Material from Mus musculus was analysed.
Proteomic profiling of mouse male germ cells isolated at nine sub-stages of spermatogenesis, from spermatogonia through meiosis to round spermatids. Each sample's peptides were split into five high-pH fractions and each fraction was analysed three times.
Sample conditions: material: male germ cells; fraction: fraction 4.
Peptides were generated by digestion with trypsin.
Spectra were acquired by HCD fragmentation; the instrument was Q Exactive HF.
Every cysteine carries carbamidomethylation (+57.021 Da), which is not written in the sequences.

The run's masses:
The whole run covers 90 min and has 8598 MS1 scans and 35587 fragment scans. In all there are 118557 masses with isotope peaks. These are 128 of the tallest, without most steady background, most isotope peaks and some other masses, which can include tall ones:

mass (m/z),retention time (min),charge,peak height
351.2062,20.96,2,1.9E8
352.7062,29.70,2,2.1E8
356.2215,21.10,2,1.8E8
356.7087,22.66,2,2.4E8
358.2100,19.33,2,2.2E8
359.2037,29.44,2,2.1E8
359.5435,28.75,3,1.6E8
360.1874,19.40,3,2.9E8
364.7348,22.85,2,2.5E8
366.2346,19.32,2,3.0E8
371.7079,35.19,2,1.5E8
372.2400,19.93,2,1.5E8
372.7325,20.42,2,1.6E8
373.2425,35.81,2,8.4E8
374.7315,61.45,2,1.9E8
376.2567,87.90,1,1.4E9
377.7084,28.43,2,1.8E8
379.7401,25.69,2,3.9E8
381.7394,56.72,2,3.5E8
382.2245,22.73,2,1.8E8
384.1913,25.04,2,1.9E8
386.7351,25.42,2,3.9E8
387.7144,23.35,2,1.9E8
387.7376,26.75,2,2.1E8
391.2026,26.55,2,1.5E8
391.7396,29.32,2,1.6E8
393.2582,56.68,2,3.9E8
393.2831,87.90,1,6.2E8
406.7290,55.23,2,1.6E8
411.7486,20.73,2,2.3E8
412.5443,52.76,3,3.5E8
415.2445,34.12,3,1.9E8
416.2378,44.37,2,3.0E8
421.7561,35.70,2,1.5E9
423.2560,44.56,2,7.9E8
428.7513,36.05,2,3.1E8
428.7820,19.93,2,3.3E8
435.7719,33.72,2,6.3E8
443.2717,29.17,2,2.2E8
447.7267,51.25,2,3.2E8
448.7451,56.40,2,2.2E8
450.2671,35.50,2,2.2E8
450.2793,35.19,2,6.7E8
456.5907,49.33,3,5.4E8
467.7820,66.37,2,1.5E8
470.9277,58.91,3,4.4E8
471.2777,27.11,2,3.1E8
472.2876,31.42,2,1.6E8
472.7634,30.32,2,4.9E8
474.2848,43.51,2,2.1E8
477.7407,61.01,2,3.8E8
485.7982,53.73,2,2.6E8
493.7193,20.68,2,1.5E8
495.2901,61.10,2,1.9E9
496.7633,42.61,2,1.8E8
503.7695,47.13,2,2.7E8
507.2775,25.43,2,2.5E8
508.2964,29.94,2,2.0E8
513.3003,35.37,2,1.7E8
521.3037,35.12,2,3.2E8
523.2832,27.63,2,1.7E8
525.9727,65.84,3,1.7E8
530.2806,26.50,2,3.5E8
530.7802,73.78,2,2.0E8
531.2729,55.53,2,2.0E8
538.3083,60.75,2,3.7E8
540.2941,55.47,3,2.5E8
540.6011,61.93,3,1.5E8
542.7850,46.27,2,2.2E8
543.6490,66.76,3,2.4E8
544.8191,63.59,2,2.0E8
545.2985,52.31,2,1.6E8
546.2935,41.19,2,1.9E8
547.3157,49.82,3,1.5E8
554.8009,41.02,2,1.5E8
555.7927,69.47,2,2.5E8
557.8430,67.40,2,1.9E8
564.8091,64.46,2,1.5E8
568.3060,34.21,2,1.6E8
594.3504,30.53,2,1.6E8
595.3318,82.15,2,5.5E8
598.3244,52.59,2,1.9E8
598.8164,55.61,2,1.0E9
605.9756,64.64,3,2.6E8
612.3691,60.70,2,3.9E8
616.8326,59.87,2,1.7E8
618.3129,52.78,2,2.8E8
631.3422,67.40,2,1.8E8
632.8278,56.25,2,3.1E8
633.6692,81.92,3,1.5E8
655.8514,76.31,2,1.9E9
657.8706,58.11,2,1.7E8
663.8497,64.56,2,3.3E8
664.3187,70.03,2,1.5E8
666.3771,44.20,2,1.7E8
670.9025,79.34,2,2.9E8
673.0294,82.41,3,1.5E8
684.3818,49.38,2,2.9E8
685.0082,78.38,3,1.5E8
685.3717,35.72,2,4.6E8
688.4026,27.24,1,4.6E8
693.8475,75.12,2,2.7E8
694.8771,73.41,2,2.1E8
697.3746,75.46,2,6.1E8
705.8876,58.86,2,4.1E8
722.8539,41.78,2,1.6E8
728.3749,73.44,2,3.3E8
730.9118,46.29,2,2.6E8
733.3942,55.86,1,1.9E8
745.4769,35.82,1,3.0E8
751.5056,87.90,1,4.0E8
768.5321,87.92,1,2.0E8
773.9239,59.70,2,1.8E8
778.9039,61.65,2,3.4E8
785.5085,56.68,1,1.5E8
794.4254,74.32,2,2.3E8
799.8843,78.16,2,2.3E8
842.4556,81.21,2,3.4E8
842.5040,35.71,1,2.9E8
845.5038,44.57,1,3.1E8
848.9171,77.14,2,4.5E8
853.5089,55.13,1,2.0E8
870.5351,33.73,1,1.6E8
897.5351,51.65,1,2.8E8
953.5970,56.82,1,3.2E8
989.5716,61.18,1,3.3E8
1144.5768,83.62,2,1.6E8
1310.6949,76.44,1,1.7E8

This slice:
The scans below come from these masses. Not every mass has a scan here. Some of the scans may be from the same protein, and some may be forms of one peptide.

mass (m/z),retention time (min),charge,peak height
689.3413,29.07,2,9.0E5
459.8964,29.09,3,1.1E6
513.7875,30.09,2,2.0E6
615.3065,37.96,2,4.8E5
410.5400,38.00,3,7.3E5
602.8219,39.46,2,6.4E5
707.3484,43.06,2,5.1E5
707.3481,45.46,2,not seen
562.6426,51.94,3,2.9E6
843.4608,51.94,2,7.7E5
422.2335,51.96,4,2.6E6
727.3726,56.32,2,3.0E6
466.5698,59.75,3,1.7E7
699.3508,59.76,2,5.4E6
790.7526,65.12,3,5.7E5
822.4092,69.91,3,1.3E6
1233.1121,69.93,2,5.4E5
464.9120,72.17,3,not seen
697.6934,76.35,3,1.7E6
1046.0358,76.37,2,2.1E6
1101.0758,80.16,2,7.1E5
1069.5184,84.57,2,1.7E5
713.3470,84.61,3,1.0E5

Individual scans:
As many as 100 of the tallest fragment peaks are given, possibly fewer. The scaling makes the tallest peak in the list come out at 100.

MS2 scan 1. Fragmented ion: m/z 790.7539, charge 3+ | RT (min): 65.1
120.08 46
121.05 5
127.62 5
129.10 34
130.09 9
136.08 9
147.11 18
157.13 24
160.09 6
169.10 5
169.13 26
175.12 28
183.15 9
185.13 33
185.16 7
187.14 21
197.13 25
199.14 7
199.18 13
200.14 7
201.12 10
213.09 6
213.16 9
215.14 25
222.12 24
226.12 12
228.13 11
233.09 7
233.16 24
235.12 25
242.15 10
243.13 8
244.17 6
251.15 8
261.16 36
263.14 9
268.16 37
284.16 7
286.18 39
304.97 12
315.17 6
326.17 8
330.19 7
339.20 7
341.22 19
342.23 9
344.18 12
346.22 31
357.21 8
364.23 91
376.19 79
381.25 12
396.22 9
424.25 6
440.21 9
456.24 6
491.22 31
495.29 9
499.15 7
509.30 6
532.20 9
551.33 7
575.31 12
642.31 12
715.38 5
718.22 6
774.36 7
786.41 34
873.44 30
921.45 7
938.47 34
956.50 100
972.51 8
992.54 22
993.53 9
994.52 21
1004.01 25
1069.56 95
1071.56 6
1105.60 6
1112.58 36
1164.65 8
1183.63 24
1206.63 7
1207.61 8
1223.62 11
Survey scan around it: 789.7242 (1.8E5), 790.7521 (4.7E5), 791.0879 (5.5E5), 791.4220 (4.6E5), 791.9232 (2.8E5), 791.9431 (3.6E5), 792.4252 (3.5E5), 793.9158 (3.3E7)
Peak assignments: y1 175.12, y3 376.19, y4 491.22, y7 786.41, y8 873.44, y9 972.51, y10 1069.56, y11 1206.63, y18 2+ 1004.01, b3 364.23, b10 1164.65, b3-H2O 346.22, a2 199.18, PVS internal 284.16, PID internal 326.17, PIDN internal 440.21, imm. F 120.08
Putative peptide: LIHPIDNITFHPVSPVVN[+0.9840]NSR (0.90)
Source protein: Abasic site processing protein HMCES (Hmces, Q8R1M0)

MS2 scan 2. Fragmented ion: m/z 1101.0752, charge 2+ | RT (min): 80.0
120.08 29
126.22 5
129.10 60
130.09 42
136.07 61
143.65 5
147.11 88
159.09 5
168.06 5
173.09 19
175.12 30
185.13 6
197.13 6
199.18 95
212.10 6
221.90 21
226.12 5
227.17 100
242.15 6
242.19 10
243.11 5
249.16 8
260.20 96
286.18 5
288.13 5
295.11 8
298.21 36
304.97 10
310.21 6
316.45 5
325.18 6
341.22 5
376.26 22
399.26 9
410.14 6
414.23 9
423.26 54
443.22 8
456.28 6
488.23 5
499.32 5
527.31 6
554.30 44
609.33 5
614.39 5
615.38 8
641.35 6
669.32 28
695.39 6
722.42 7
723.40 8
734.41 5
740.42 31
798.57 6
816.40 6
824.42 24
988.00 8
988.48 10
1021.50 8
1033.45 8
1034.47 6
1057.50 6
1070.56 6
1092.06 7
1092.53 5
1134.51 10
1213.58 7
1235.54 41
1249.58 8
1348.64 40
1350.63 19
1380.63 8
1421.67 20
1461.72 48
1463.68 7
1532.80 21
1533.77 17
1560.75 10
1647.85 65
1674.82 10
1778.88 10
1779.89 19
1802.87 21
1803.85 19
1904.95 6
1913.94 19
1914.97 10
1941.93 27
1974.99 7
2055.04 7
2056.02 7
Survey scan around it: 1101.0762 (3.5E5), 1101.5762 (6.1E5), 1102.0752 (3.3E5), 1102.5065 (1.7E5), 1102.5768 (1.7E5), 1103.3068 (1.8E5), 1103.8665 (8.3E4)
Peak assignments: y1 147.11, y2 260.20, y3 423.26, y4 554.30, y5 669.32, y9 1033.45, y10 1134.51, y11 1235.54, y12 1348.64, y13 1461.72, y15 1674.82, y17 1802.87, y19 1974.99, y19 2+ 988.00, b2 227.17, b3 298.21, b4 399.26, b5 456.28, b6 527.31, b7 641.35, b8 740.42, b16 1532.80, b17 1647.85, b18 1778.88, b19 1941.93, b20 2055.04, y1-H2O 129.10, y1-NH3 130.09, y2-H2O 242.19, b8-H2O 722.42, b8-NH3 723.40, a2 199.18, a6 499.32, a19 1913.94, precursor-H2O 2+ 1092.06, AT internal 173.09, LA internal 185.13, GAN internal 243.11, LAT internal 286.18, MY internal 295.11, DMY internal 410.14, imm. Y 136.07, b18 M+1 1779.89
Putative peptide: ILATGANVILTTGGIDDMYLK and a sodium ion in place of a proton (+21.982 Da), position not fixed by the fragments (0.90)
Source protein: T-complex protein 1 subunit alpha (Tcp1, P11983)

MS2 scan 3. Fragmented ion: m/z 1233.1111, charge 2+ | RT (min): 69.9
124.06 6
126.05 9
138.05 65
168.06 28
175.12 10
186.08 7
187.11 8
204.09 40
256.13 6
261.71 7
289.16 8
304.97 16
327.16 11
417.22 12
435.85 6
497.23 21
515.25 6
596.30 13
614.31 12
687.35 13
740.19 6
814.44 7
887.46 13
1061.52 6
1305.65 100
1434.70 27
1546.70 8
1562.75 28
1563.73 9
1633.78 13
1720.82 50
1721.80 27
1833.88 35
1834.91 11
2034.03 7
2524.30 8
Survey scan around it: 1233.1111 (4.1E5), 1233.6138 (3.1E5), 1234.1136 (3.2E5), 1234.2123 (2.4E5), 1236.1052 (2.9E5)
Peak assignments: y1 175.12, y2 289.16, y3 417.22, y6 687.35, y8 887.46, y10 1061.52, y12 1305.65, y13 1434.70, y14 1562.75, y15 1633.78, y16 1720.82, y17 1833.88, y19 2034.03, b2 187.11, b3-H2O 256.13, b4-H2O 327.16, b6-H2O 515.25, b7-H2O 614.31, b9-H2O 814.44
Putative peptide: SVSASTVLSAQEPFSSSLGNVQNR (0.99)
Source protein: Dual specificity protein kinase TTK (Ttk, P35761)

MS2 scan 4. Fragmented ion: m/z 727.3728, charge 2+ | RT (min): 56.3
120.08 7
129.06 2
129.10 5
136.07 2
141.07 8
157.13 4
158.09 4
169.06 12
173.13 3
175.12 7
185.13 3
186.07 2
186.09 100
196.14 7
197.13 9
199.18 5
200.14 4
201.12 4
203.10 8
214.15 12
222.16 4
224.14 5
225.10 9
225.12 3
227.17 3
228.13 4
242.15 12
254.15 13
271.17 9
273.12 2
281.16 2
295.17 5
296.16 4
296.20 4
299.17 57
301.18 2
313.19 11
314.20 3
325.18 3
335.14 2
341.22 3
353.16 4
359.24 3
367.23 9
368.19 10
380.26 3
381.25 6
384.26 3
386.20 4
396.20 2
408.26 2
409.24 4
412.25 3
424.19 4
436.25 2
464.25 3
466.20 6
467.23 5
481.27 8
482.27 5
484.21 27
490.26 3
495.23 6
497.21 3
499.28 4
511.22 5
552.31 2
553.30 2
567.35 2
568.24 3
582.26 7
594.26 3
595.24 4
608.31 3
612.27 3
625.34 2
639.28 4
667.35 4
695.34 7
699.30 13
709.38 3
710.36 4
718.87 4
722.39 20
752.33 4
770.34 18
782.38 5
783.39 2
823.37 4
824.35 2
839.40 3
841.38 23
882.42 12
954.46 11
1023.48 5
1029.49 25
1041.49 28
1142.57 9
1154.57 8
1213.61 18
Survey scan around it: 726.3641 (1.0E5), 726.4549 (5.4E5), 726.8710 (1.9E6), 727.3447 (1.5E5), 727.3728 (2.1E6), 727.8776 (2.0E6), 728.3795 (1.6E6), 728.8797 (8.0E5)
Peak assignments: no assignments
Putative peptide: no reliable match
Part of the spectrum fits: QLAIFCPHEALR, 2+, precursor 727.88. Ions: y1 175.12, b2 242.15, b3 313.19, y3 359.24, y5 625.34, y6 722.39, y7 882.42, y8 1029.49, y9 1142.57, y10 1213.61

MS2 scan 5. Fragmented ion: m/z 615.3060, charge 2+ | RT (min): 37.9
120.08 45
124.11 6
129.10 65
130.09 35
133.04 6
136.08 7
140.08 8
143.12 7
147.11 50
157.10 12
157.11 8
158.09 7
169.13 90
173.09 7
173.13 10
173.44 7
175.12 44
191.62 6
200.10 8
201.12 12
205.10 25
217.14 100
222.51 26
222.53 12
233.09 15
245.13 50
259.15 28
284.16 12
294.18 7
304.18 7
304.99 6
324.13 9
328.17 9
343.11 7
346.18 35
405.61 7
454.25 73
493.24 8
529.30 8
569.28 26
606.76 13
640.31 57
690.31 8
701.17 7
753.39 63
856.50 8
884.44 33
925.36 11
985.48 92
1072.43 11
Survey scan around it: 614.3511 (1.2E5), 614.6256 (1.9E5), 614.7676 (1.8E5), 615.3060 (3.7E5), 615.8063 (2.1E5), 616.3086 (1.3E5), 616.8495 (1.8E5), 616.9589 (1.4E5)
Peak assignments: y1 175.12, y4 454.25, y5 569.28, y6 640.31, y7 753.39, y8 884.44, y9 985.48, y9 2+ 493.24, b2 245.13, b3 346.18, y1-H2O 157.11, y1-NH3 158.09, b3-H2O 328.17, a2 217.14, MT-CO internal 205.10, MT internal 233.09, ADH internal 324.13
Putative peptide: IMTMLADHAAR (0.99)
Source protein: Exportin-1 (Xpo1, Q6P5F9)

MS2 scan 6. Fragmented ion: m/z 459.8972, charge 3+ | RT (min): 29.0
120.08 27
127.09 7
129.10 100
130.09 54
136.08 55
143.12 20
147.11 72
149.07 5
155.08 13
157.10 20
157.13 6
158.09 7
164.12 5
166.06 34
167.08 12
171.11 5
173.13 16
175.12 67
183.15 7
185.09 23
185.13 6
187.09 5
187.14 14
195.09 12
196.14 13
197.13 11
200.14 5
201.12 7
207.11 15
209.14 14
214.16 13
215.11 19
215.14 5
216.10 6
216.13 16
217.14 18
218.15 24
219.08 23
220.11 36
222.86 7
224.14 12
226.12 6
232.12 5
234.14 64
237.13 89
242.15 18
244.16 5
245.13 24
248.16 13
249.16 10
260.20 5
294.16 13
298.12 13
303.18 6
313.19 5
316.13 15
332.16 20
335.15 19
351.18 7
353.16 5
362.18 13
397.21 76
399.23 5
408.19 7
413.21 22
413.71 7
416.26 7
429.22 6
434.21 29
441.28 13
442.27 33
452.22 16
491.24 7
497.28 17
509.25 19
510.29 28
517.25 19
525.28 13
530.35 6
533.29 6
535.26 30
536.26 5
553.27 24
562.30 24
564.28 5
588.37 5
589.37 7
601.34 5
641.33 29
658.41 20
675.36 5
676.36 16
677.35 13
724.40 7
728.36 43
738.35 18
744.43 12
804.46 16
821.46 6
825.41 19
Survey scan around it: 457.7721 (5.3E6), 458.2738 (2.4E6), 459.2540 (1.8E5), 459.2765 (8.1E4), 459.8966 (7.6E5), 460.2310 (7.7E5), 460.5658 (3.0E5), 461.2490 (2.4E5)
Peak assignments: y1 147.11, y2 234.14, y3 397.21, y4 510.29, y5 641.33, y6 728.36, y7 825.41, y7 2+ 413.21, y10 3+ 362.18, b2 237.13, b3 294.16, b4 351.18, b5 452.22, b6 553.27, b10 2+ 491.24, y1-H2O 129.10, y1-NH3 130.09, y2-H2O 216.13, b5-H2O 434.21, b6-H2O 535.26, a2 209.14, a6 525.28, GGT internal 216.10, PSM-H2O internal 298.12, PSM internal 316.13, SMI internal 332.16, HGGT internal 353.16, MIY internal 408.19, PSMI internal 429.22, imm. Y 136.08
Putative peptide: VHGGTTPSMIYSK (0.99)
Source protein: E3 ubiquitin-protein ligase RNF213 (Rnf213, E9Q555)

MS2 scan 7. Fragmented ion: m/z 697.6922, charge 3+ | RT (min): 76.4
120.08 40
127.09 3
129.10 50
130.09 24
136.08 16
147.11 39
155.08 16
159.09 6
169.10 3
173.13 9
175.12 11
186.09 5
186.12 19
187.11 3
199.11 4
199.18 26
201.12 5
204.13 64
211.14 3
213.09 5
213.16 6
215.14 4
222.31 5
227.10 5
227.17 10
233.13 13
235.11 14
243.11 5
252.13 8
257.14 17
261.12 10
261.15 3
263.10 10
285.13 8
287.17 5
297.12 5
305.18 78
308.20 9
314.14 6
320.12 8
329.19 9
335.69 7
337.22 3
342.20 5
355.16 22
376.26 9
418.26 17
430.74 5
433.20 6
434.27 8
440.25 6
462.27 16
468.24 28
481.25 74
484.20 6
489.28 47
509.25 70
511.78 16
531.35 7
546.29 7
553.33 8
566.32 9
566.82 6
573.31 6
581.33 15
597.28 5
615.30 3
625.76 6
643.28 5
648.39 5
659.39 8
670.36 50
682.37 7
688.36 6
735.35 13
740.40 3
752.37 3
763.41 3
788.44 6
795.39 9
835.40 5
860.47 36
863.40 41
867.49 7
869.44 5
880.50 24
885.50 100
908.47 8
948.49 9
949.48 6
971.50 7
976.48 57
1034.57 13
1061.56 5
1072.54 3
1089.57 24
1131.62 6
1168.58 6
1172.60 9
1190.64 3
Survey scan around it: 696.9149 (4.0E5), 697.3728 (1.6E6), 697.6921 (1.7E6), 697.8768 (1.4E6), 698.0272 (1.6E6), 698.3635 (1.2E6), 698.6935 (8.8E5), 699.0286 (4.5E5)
Peak assignments: y1 147.11, y6 648.39, y7 763.41, y8 860.47, y8 2+ 430.74, b2 227.17, b3 342.20, b5 546.29, y1-H2O 129.10, y1-NH3 130.09, y4-NH3 2+ 215.14, y9-NH3 971.50, a2 199.18, imm. F 120.08
Putative peptide: LIDFGIANQMQPDTTSIVK (0.99)
Source protein: Dual specificity protein kinase TTK (Ttk, P35761)

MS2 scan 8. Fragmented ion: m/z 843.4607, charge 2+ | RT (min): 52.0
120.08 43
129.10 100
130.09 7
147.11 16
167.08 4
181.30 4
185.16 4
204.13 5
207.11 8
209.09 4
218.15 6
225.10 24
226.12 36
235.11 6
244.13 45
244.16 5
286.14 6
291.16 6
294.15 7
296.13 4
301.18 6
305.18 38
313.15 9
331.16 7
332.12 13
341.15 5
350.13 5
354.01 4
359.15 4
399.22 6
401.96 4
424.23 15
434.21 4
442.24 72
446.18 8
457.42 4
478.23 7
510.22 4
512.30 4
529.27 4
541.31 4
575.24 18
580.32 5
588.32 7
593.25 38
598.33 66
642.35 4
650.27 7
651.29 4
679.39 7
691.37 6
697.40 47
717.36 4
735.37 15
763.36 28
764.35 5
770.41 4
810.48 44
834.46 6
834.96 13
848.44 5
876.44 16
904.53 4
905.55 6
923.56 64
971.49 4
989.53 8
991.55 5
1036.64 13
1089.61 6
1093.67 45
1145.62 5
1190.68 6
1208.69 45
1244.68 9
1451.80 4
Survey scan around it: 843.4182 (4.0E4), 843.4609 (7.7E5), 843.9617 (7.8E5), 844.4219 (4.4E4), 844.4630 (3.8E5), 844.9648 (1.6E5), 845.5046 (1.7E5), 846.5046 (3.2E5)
Peak assignments: y1 147.11, y2 218.15, y3 305.18, y4 442.24, y5 541.31, y6 598.33, y7 697.40, y8 810.48, y9 923.56, y10 1036.64, y11 1093.67, y12 1208.69, y14 1451.80, b2 235.11, b3 350.13, b4 478.23, b5 593.25, b6 650.27, b7 763.36, b8 876.44, b9 989.53, b11 1145.62, b12 1244.68, b13 2+ 691.37, b15 2+ 770.41, y1-H2O 129.10, y1-NH3 130.09, y4-H2O 424.23, y6-H2O 580.32, y7-H2O 679.39, y9-H2O 905.55, y12-H2O 1190.68, b3-H2O 332.12, b5-H2O 575.24, a2 207.11, precursor-H2O 2+ 834.46, precursor-NH3 2+ 834.96, HS internal 225.10, DK internal 244.13, DGL internal 286.14, GVH internal 294.15, SDK-H2O internal 313.15, SDK internal 331.16, DKD internal 359.15, DGLL internal 399.22, SDKD internal 446.18, imm. F 120.08
Putative peptide: FSDKDGLLIVGVHSAK (0.99)
Source protein: NHL repeat-containing protein 2 (Nhlrc2, Q8BZW8)

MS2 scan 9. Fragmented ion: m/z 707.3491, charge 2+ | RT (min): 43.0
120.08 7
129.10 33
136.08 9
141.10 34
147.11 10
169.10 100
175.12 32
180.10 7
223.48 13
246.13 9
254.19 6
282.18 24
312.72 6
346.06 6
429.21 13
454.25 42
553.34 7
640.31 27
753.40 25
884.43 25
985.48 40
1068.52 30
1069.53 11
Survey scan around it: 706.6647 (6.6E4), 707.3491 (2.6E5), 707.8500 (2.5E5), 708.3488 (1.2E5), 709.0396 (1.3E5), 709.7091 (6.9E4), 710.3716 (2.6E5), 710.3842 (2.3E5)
Compared with scan 5, this peptide measures about 184.09 Da heavier. Shared peaks include that scan's y1, y4, y6, y7, y8 and y9. Shifted by that mass: that scan's b2 to 429.21 (b4 here).
Peak assignments: y1 175.12, y4 454.25, y6 640.31, y7 753.40, y8 884.43, y9 985.48, b2 169.10, b3 282.18, b4 429.21, y10-CH4SO 1068.52, a2 141.10, a3 254.19
Putative peptide: PAIM[+15.9949]TMLADHAAR (0.99)
Source protein: Exportin-1 (Xpo1, Q6P5F9)

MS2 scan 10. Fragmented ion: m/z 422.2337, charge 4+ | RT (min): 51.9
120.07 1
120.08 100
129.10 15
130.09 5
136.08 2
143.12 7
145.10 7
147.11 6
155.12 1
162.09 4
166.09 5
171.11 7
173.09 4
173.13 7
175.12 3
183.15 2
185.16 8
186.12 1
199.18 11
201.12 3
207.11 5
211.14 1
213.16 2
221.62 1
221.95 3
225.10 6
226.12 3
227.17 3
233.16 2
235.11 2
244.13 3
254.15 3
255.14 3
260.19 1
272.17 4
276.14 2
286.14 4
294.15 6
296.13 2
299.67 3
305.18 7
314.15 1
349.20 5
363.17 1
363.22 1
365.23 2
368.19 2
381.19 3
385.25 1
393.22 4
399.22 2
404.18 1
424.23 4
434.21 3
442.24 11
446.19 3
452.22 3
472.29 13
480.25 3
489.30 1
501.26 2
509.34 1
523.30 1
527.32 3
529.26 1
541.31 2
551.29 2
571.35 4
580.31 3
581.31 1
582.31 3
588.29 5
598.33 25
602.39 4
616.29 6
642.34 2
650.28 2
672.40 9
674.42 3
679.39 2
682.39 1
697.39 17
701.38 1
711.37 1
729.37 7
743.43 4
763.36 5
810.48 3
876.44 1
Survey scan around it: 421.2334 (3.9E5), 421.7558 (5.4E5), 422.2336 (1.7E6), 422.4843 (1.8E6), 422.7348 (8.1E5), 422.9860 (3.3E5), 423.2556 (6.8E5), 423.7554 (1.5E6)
The same neutral mass as scan 8, in a different charge state and at about the same time. The peaks in common include that scan's b8, y1, y3, y4, y5, y6, y7 and y8.
Peak assignments: y1 147.11, y3 305.18, y4 442.24, y4 2+ 221.62, y5 541.31, y6 598.33, y6 2+ 299.67, y7 697.39, y7 2+ 349.20, y8 810.48, y11 3+ 365.23, b2 235.11, b6 650.28, b7 763.36, b8 876.44, y1-H2O 129.10, y1-NH3 130.09, y2-NH3 201.12, y4-H2O 424.23, y5-H2O 523.30, y6-H2O 580.31, y7-H2O 679.39, a2 207.11, GL-CO internal 143.12, GL internal 171.11, IV-CO internal 185.16, LL-CO internal 199.18, IV internal 213.16, HS internal 225.10, LL internal 227.17, DK internal 244.13, DGL internal 286.14, GVH internal 294.15, HSA internal 296.13, GVHS internal 381.19, VGVH internal 393.22, DGLL internal 399.22, SDKD internal 446.19, imm. F 120.08
Putative peptide: FSDKDGLLIVGVHSAK (0.99)
Source protein: NHL repeat-containing protein 2 (Nhlrc2, Q8BZW8)

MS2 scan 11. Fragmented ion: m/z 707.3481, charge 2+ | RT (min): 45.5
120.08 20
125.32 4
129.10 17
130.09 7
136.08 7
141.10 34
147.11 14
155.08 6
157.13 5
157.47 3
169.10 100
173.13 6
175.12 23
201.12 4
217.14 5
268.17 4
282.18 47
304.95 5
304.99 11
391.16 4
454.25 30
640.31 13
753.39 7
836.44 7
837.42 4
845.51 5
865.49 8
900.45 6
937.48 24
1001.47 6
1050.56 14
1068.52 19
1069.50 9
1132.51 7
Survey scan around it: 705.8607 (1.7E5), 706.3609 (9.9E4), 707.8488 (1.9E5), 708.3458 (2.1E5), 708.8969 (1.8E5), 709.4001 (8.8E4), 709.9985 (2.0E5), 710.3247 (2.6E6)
The same precursor as scan 9, but 2 min later. A modification may sit on another residue here, which would move the fragments between the two sites. The peaks in common include that scan's b2, b3, y1, y4, y6 and y7.
Peak assignments: y1 175.12, y4 454.25, y6 640.31, y7 753.39, y9 1001.47, y10 1132.51, b2 169.10, b3 282.18, y8-CH4SO 836.44, y9-CH4SO 937.48, y10-CH4SO 1068.52, a2 141.10
Putative peptide: PAIMTM[+15.9949]LADHAAR (0.98)
Source protein: Exportin-1 (Xpo1, Q6P5F9)

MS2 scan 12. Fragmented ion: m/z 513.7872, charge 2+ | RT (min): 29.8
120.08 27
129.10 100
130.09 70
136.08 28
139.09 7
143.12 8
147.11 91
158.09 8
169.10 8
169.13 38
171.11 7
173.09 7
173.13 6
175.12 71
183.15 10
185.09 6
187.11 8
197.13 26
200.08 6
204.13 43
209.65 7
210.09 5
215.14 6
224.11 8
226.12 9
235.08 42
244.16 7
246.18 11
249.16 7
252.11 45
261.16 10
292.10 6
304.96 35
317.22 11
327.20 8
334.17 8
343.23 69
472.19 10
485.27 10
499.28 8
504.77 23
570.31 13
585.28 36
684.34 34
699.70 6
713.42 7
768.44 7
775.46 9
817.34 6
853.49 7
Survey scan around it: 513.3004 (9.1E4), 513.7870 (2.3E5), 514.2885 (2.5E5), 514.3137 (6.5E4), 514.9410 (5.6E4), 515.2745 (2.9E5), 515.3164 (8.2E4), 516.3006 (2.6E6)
Peak assignments: y1 147.11, y2 246.18, y3 343.23, y7 775.46, b2 252.11, b4 472.19, b5 585.28, b6 684.34, y1-H2O 129.10, y1-NH3 130.09, b2-NH3 235.08, b3-NH3 292.10, a2 224.11, VP-CO internal 169.13, VP internal 197.13, GYL internal 334.17, imm. Y 136.08
Putative peptide: NHGYLVPVK (0.99)
Source protein: Doublesex- and mab-3-related transcription factor B1 (Dmrtb1, A2A9I7)

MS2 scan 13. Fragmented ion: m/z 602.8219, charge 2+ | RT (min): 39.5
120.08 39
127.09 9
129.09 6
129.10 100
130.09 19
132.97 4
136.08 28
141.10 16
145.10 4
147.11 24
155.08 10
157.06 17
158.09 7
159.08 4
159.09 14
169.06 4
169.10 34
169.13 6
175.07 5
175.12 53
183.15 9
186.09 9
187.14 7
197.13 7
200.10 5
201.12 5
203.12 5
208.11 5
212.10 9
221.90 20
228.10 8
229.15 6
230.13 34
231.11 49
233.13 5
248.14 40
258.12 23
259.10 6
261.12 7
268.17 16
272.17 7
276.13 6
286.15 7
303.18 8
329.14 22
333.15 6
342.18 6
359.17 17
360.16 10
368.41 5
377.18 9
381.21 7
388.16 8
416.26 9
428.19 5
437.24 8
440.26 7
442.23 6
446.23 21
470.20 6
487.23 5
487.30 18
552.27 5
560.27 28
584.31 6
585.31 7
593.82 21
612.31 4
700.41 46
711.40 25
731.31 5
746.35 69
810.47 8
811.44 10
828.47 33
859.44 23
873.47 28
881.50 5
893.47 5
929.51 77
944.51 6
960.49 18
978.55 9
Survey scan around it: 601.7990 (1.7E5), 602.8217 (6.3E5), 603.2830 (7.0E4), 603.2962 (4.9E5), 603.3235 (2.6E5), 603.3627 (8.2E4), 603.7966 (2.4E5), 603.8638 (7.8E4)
Peak assignments: y1 175.12, y2 303.18, y3 416.26, y4 487.30, y6 700.41, y7 828.47, y8 929.51, b2 276.13, b3 377.18, y1-NH3 158.09, y2-NH3 286.15, y5-NH3 584.31, y7-NH3 811.44, b2-H2O 258.12, b2-NH3 259.10, b3-H2O 359.17, b3-NH3 360.16, b4-H2O 487.23, a2 248.14, precursor-H2O 2+ 593.82, QVN internal 342.18, imm. F 120.08
Putative peptide: QFTQVNALQR (0.99)
Source protein: GDNF-inducible zinc finger protein 1 (Gzf1, Q4VBD9)
Apparently also in the isolation window: SSATLWNSPSR, 2+, precursor 603.30. Ions: b2 175.07, y4 446.23, y5 560.27, y6 746.35, y7 859.44, y8 960.49

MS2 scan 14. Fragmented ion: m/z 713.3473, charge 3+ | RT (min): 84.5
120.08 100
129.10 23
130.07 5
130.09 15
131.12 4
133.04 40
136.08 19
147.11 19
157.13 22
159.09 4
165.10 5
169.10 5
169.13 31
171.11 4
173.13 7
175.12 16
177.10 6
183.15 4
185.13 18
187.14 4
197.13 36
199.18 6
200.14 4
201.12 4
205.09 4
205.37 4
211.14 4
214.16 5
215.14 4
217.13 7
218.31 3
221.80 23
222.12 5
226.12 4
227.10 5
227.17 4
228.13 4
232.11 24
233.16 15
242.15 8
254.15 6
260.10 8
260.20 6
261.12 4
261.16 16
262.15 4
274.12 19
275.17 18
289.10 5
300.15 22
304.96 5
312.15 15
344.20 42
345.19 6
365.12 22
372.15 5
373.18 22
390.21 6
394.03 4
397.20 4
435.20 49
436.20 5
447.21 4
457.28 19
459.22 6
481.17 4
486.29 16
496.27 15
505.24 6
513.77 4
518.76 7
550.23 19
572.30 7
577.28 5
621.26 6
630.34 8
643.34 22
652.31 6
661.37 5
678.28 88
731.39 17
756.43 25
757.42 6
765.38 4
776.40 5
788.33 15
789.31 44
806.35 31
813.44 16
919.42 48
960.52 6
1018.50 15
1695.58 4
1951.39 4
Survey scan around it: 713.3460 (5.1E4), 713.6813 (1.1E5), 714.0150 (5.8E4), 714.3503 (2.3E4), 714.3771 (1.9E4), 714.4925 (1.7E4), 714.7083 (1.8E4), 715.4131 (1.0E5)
Peak assignments: y1 147.11, y3 275.17, y4 435.20, y5 550.23, y6 621.26, y7 678.28, y8 806.35, y9 919.42, y10 1018.50, b2 185.13, b3 300.15, b4 397.20, b5 496.27, b6 643.34, b7 756.43, b8 813.44, b9 960.52, y1-H2O 129.10, y1-NH3 130.09, y2-H2O 200.14, y2-NH3 201.12, y8-H2O 788.33, y8-NH3 789.31, a2 157.13, PV-CO internal 169.13, IG internal 171.11, GF-CO internal 177.10, PV internal 197.13, GF internal 205.09, LQ-CO internal 214.16, CV-CO internal 232.11, FI-CO internal 233.16, LQ internal 242.15, CV internal 260.10, FI internal 261.16, CGA internal 289.10, DPV internal 312.15, PVF internal 344.20, GFC internal 365.12, PVFI internal 457.28, DPVF internal 459.22, PVFIGF internal 661.37, imm. F 120.08, imm. C(cam) 133.04
Putative peptide: LADPVFIGFCVLQGADCGAK (0.99)
Source protein: UDP-N-acetylhexosamine pyrophosphorylase-like protein 1 (Uap1l1, Q3TW96)
Apparently also in the isolation window: KQDASEKDSVPMGSPAFLLSLFDGGTR, 4+, precursor 714.10. Ions: y1 175.12, y4 390.21, y5 505.24, y6 652.31, y7 765.38

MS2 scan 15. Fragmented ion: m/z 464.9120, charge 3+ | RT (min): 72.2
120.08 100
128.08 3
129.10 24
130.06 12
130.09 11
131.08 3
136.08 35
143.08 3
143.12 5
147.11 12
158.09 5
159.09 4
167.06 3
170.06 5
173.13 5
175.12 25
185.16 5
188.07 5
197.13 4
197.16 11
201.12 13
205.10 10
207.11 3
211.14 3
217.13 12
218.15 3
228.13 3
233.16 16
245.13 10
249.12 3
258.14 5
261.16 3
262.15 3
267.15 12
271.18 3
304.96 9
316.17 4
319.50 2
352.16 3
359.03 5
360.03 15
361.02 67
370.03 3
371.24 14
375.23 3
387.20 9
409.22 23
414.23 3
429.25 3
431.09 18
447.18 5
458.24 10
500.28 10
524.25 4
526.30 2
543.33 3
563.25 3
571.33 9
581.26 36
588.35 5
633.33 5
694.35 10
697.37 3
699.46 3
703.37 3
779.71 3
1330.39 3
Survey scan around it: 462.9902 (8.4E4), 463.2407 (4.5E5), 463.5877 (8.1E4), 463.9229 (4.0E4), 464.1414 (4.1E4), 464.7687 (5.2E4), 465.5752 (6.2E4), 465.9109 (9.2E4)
Peak assignments: y1 175.12, y3 409.22, y4 524.25, y5 581.26, y6 694.35, b2 211.14, b4 429.25, b5 500.28, b6 571.33, y1-NH3 158.09, y5-H2O 563.25, PFA internal 316.17, PFAA internal 387.20, PFAAA internal 458.24, imm. F 120.08
Putative peptide: LPFAAAQIGN[+0.9840]SFR (0.99)
Source protein: Glycine--tRNA ligase (Gars1, Q9CZD3)

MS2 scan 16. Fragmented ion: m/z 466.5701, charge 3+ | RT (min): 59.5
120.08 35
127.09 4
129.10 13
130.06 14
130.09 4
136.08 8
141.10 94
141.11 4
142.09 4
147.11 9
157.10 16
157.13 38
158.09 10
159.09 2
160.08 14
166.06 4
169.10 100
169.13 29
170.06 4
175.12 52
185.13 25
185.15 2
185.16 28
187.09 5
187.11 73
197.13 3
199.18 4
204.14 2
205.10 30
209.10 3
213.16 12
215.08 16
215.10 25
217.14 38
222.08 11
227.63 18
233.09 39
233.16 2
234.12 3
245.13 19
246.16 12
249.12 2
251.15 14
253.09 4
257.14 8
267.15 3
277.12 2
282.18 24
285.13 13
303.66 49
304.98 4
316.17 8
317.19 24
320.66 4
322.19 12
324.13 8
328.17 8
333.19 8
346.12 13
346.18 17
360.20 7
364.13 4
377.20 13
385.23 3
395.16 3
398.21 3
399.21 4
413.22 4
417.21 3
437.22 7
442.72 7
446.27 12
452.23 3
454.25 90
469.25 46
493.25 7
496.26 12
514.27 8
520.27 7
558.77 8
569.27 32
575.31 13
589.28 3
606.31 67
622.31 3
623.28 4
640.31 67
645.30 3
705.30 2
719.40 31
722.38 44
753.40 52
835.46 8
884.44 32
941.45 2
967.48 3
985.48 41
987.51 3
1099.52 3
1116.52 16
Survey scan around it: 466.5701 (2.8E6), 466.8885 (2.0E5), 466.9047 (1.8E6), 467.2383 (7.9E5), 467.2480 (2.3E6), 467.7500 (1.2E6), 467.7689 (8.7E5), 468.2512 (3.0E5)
Against scan 11, this peptide measures about 15.99 Da lighter. Recurring here: scan 11's b2, b3, y1, y4, y6 and y7. Shifted by that mass: that scan's y9 to 985.48, y10 to 1116.52.
Peak assignments: y1 175.12, y2 246.16, y3 317.19, y4 454.25, y4 2+ 227.63, y5 569.27, y6 640.31, y6 2+ 320.66, y7 753.40, y7 2+ 377.20, y8 884.44, y8 2+ 442.72, y9 985.48, y9 2+ 493.25, y10 1116.52, y10 2+ 558.77, b2 169.10, b3 282.18, b4 413.22, b5 514.27, b6 645.30, y1-NH3 158.09, y4-NH3 437.22, y6-H2O 622.31, y6-NH3 623.28, y9-H2O 967.48, b5-H2O 496.26, a2 141.10, a4 385.23, AI-CO internal 157.13, AI internal 185.13, MT-CO internal 205.10, HA internal 209.10, IM-CO internal 217.14, MT internal 233.09, IM internal 245.13, DH internal 253.09, AIM internal 316.17, ADH internal 324.13, IMT-H2O internal 328.17, MTM-H2O internal 346.12, IMT internal 346.18, MTM internal 364.13, AIMT internal 417.21
Putative peptide: PAIMTMLADHAAR (0.99)
Source protein: Exportin-1 (Xpo1, Q6P5F9)

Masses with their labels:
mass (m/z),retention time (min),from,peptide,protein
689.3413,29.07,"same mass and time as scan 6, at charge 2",VHGGTTPSMIYSK,Rnf213
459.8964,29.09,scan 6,VHGGTTPSMIYSK,Rnf213
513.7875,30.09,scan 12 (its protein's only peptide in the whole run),NHGYLVPVK,Dmrtb1 (rests on one peptide)
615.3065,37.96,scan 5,IMTMLADHAAR,Xpo1
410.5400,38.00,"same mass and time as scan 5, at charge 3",IMTMLADHAAR,Xpo1
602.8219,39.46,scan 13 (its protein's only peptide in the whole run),QFTQVNALQR,Gzf1 (rests on one peptide)
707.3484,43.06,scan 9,PAIM[+15.9949]TMLADHAAR,Xpo1
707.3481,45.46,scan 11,PAIMTM[+15.9949]LADHAAR,Xpo1
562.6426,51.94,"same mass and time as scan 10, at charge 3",FSDKDGLLIVGVHSAK,Nhlrc2
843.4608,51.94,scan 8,FSDKDGLLIVGVHSAK,Nhlrc2
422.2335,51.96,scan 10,FSDKDGLLIVGVHSAK,Nhlrc2
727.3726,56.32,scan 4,unlabelled,-
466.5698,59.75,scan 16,PAIMTMLADHAAR,Xpo1
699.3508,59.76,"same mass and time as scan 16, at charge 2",PAIMTMLADHAAR,Xpo1
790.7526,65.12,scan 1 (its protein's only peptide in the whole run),LIHPIDNITFHPVSPVVN[+0.9840]NSR,Hmces (rests on one peptide)
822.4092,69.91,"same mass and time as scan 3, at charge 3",SVSASTVLSAQEPFSSSLGNVQNR,Ttk
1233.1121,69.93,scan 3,SVSASTVLSAQEPFSSSLGNVQNR,Ttk
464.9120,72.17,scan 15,LPFAAAQIGN[+0.9840]SFR,Gars1
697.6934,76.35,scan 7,LIDFGIANQMQPDTTSIVK,Ttk
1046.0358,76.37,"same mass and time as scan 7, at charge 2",LIDFGIANQMQPDTTSIVK,Ttk
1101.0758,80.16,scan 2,"ILATGANVILTTGGIDDMYLK and a sodium ion in place of a proton (+21.982 Da), position not fixed by the fragments",Tcp1
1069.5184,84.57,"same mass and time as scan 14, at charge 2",LADPVFIGFCVLQGADCGAK,Uap1l1
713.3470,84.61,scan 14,LADPVFIGFCVLQGADCGAK,Uap1l1

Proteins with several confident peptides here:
- Scans 3 and 7: 2 peptides of Dual specificity protein kinase TTK (Ttk, P35761). These scans cover residues 198-221 and 661-679 of its 856 residues.
- Scans 5, 9, 11 and 16: 2 peptides of Exportin-1 (Xpo1, Q6P5F9). These scans cover residues 2-14 of its 1071 residues.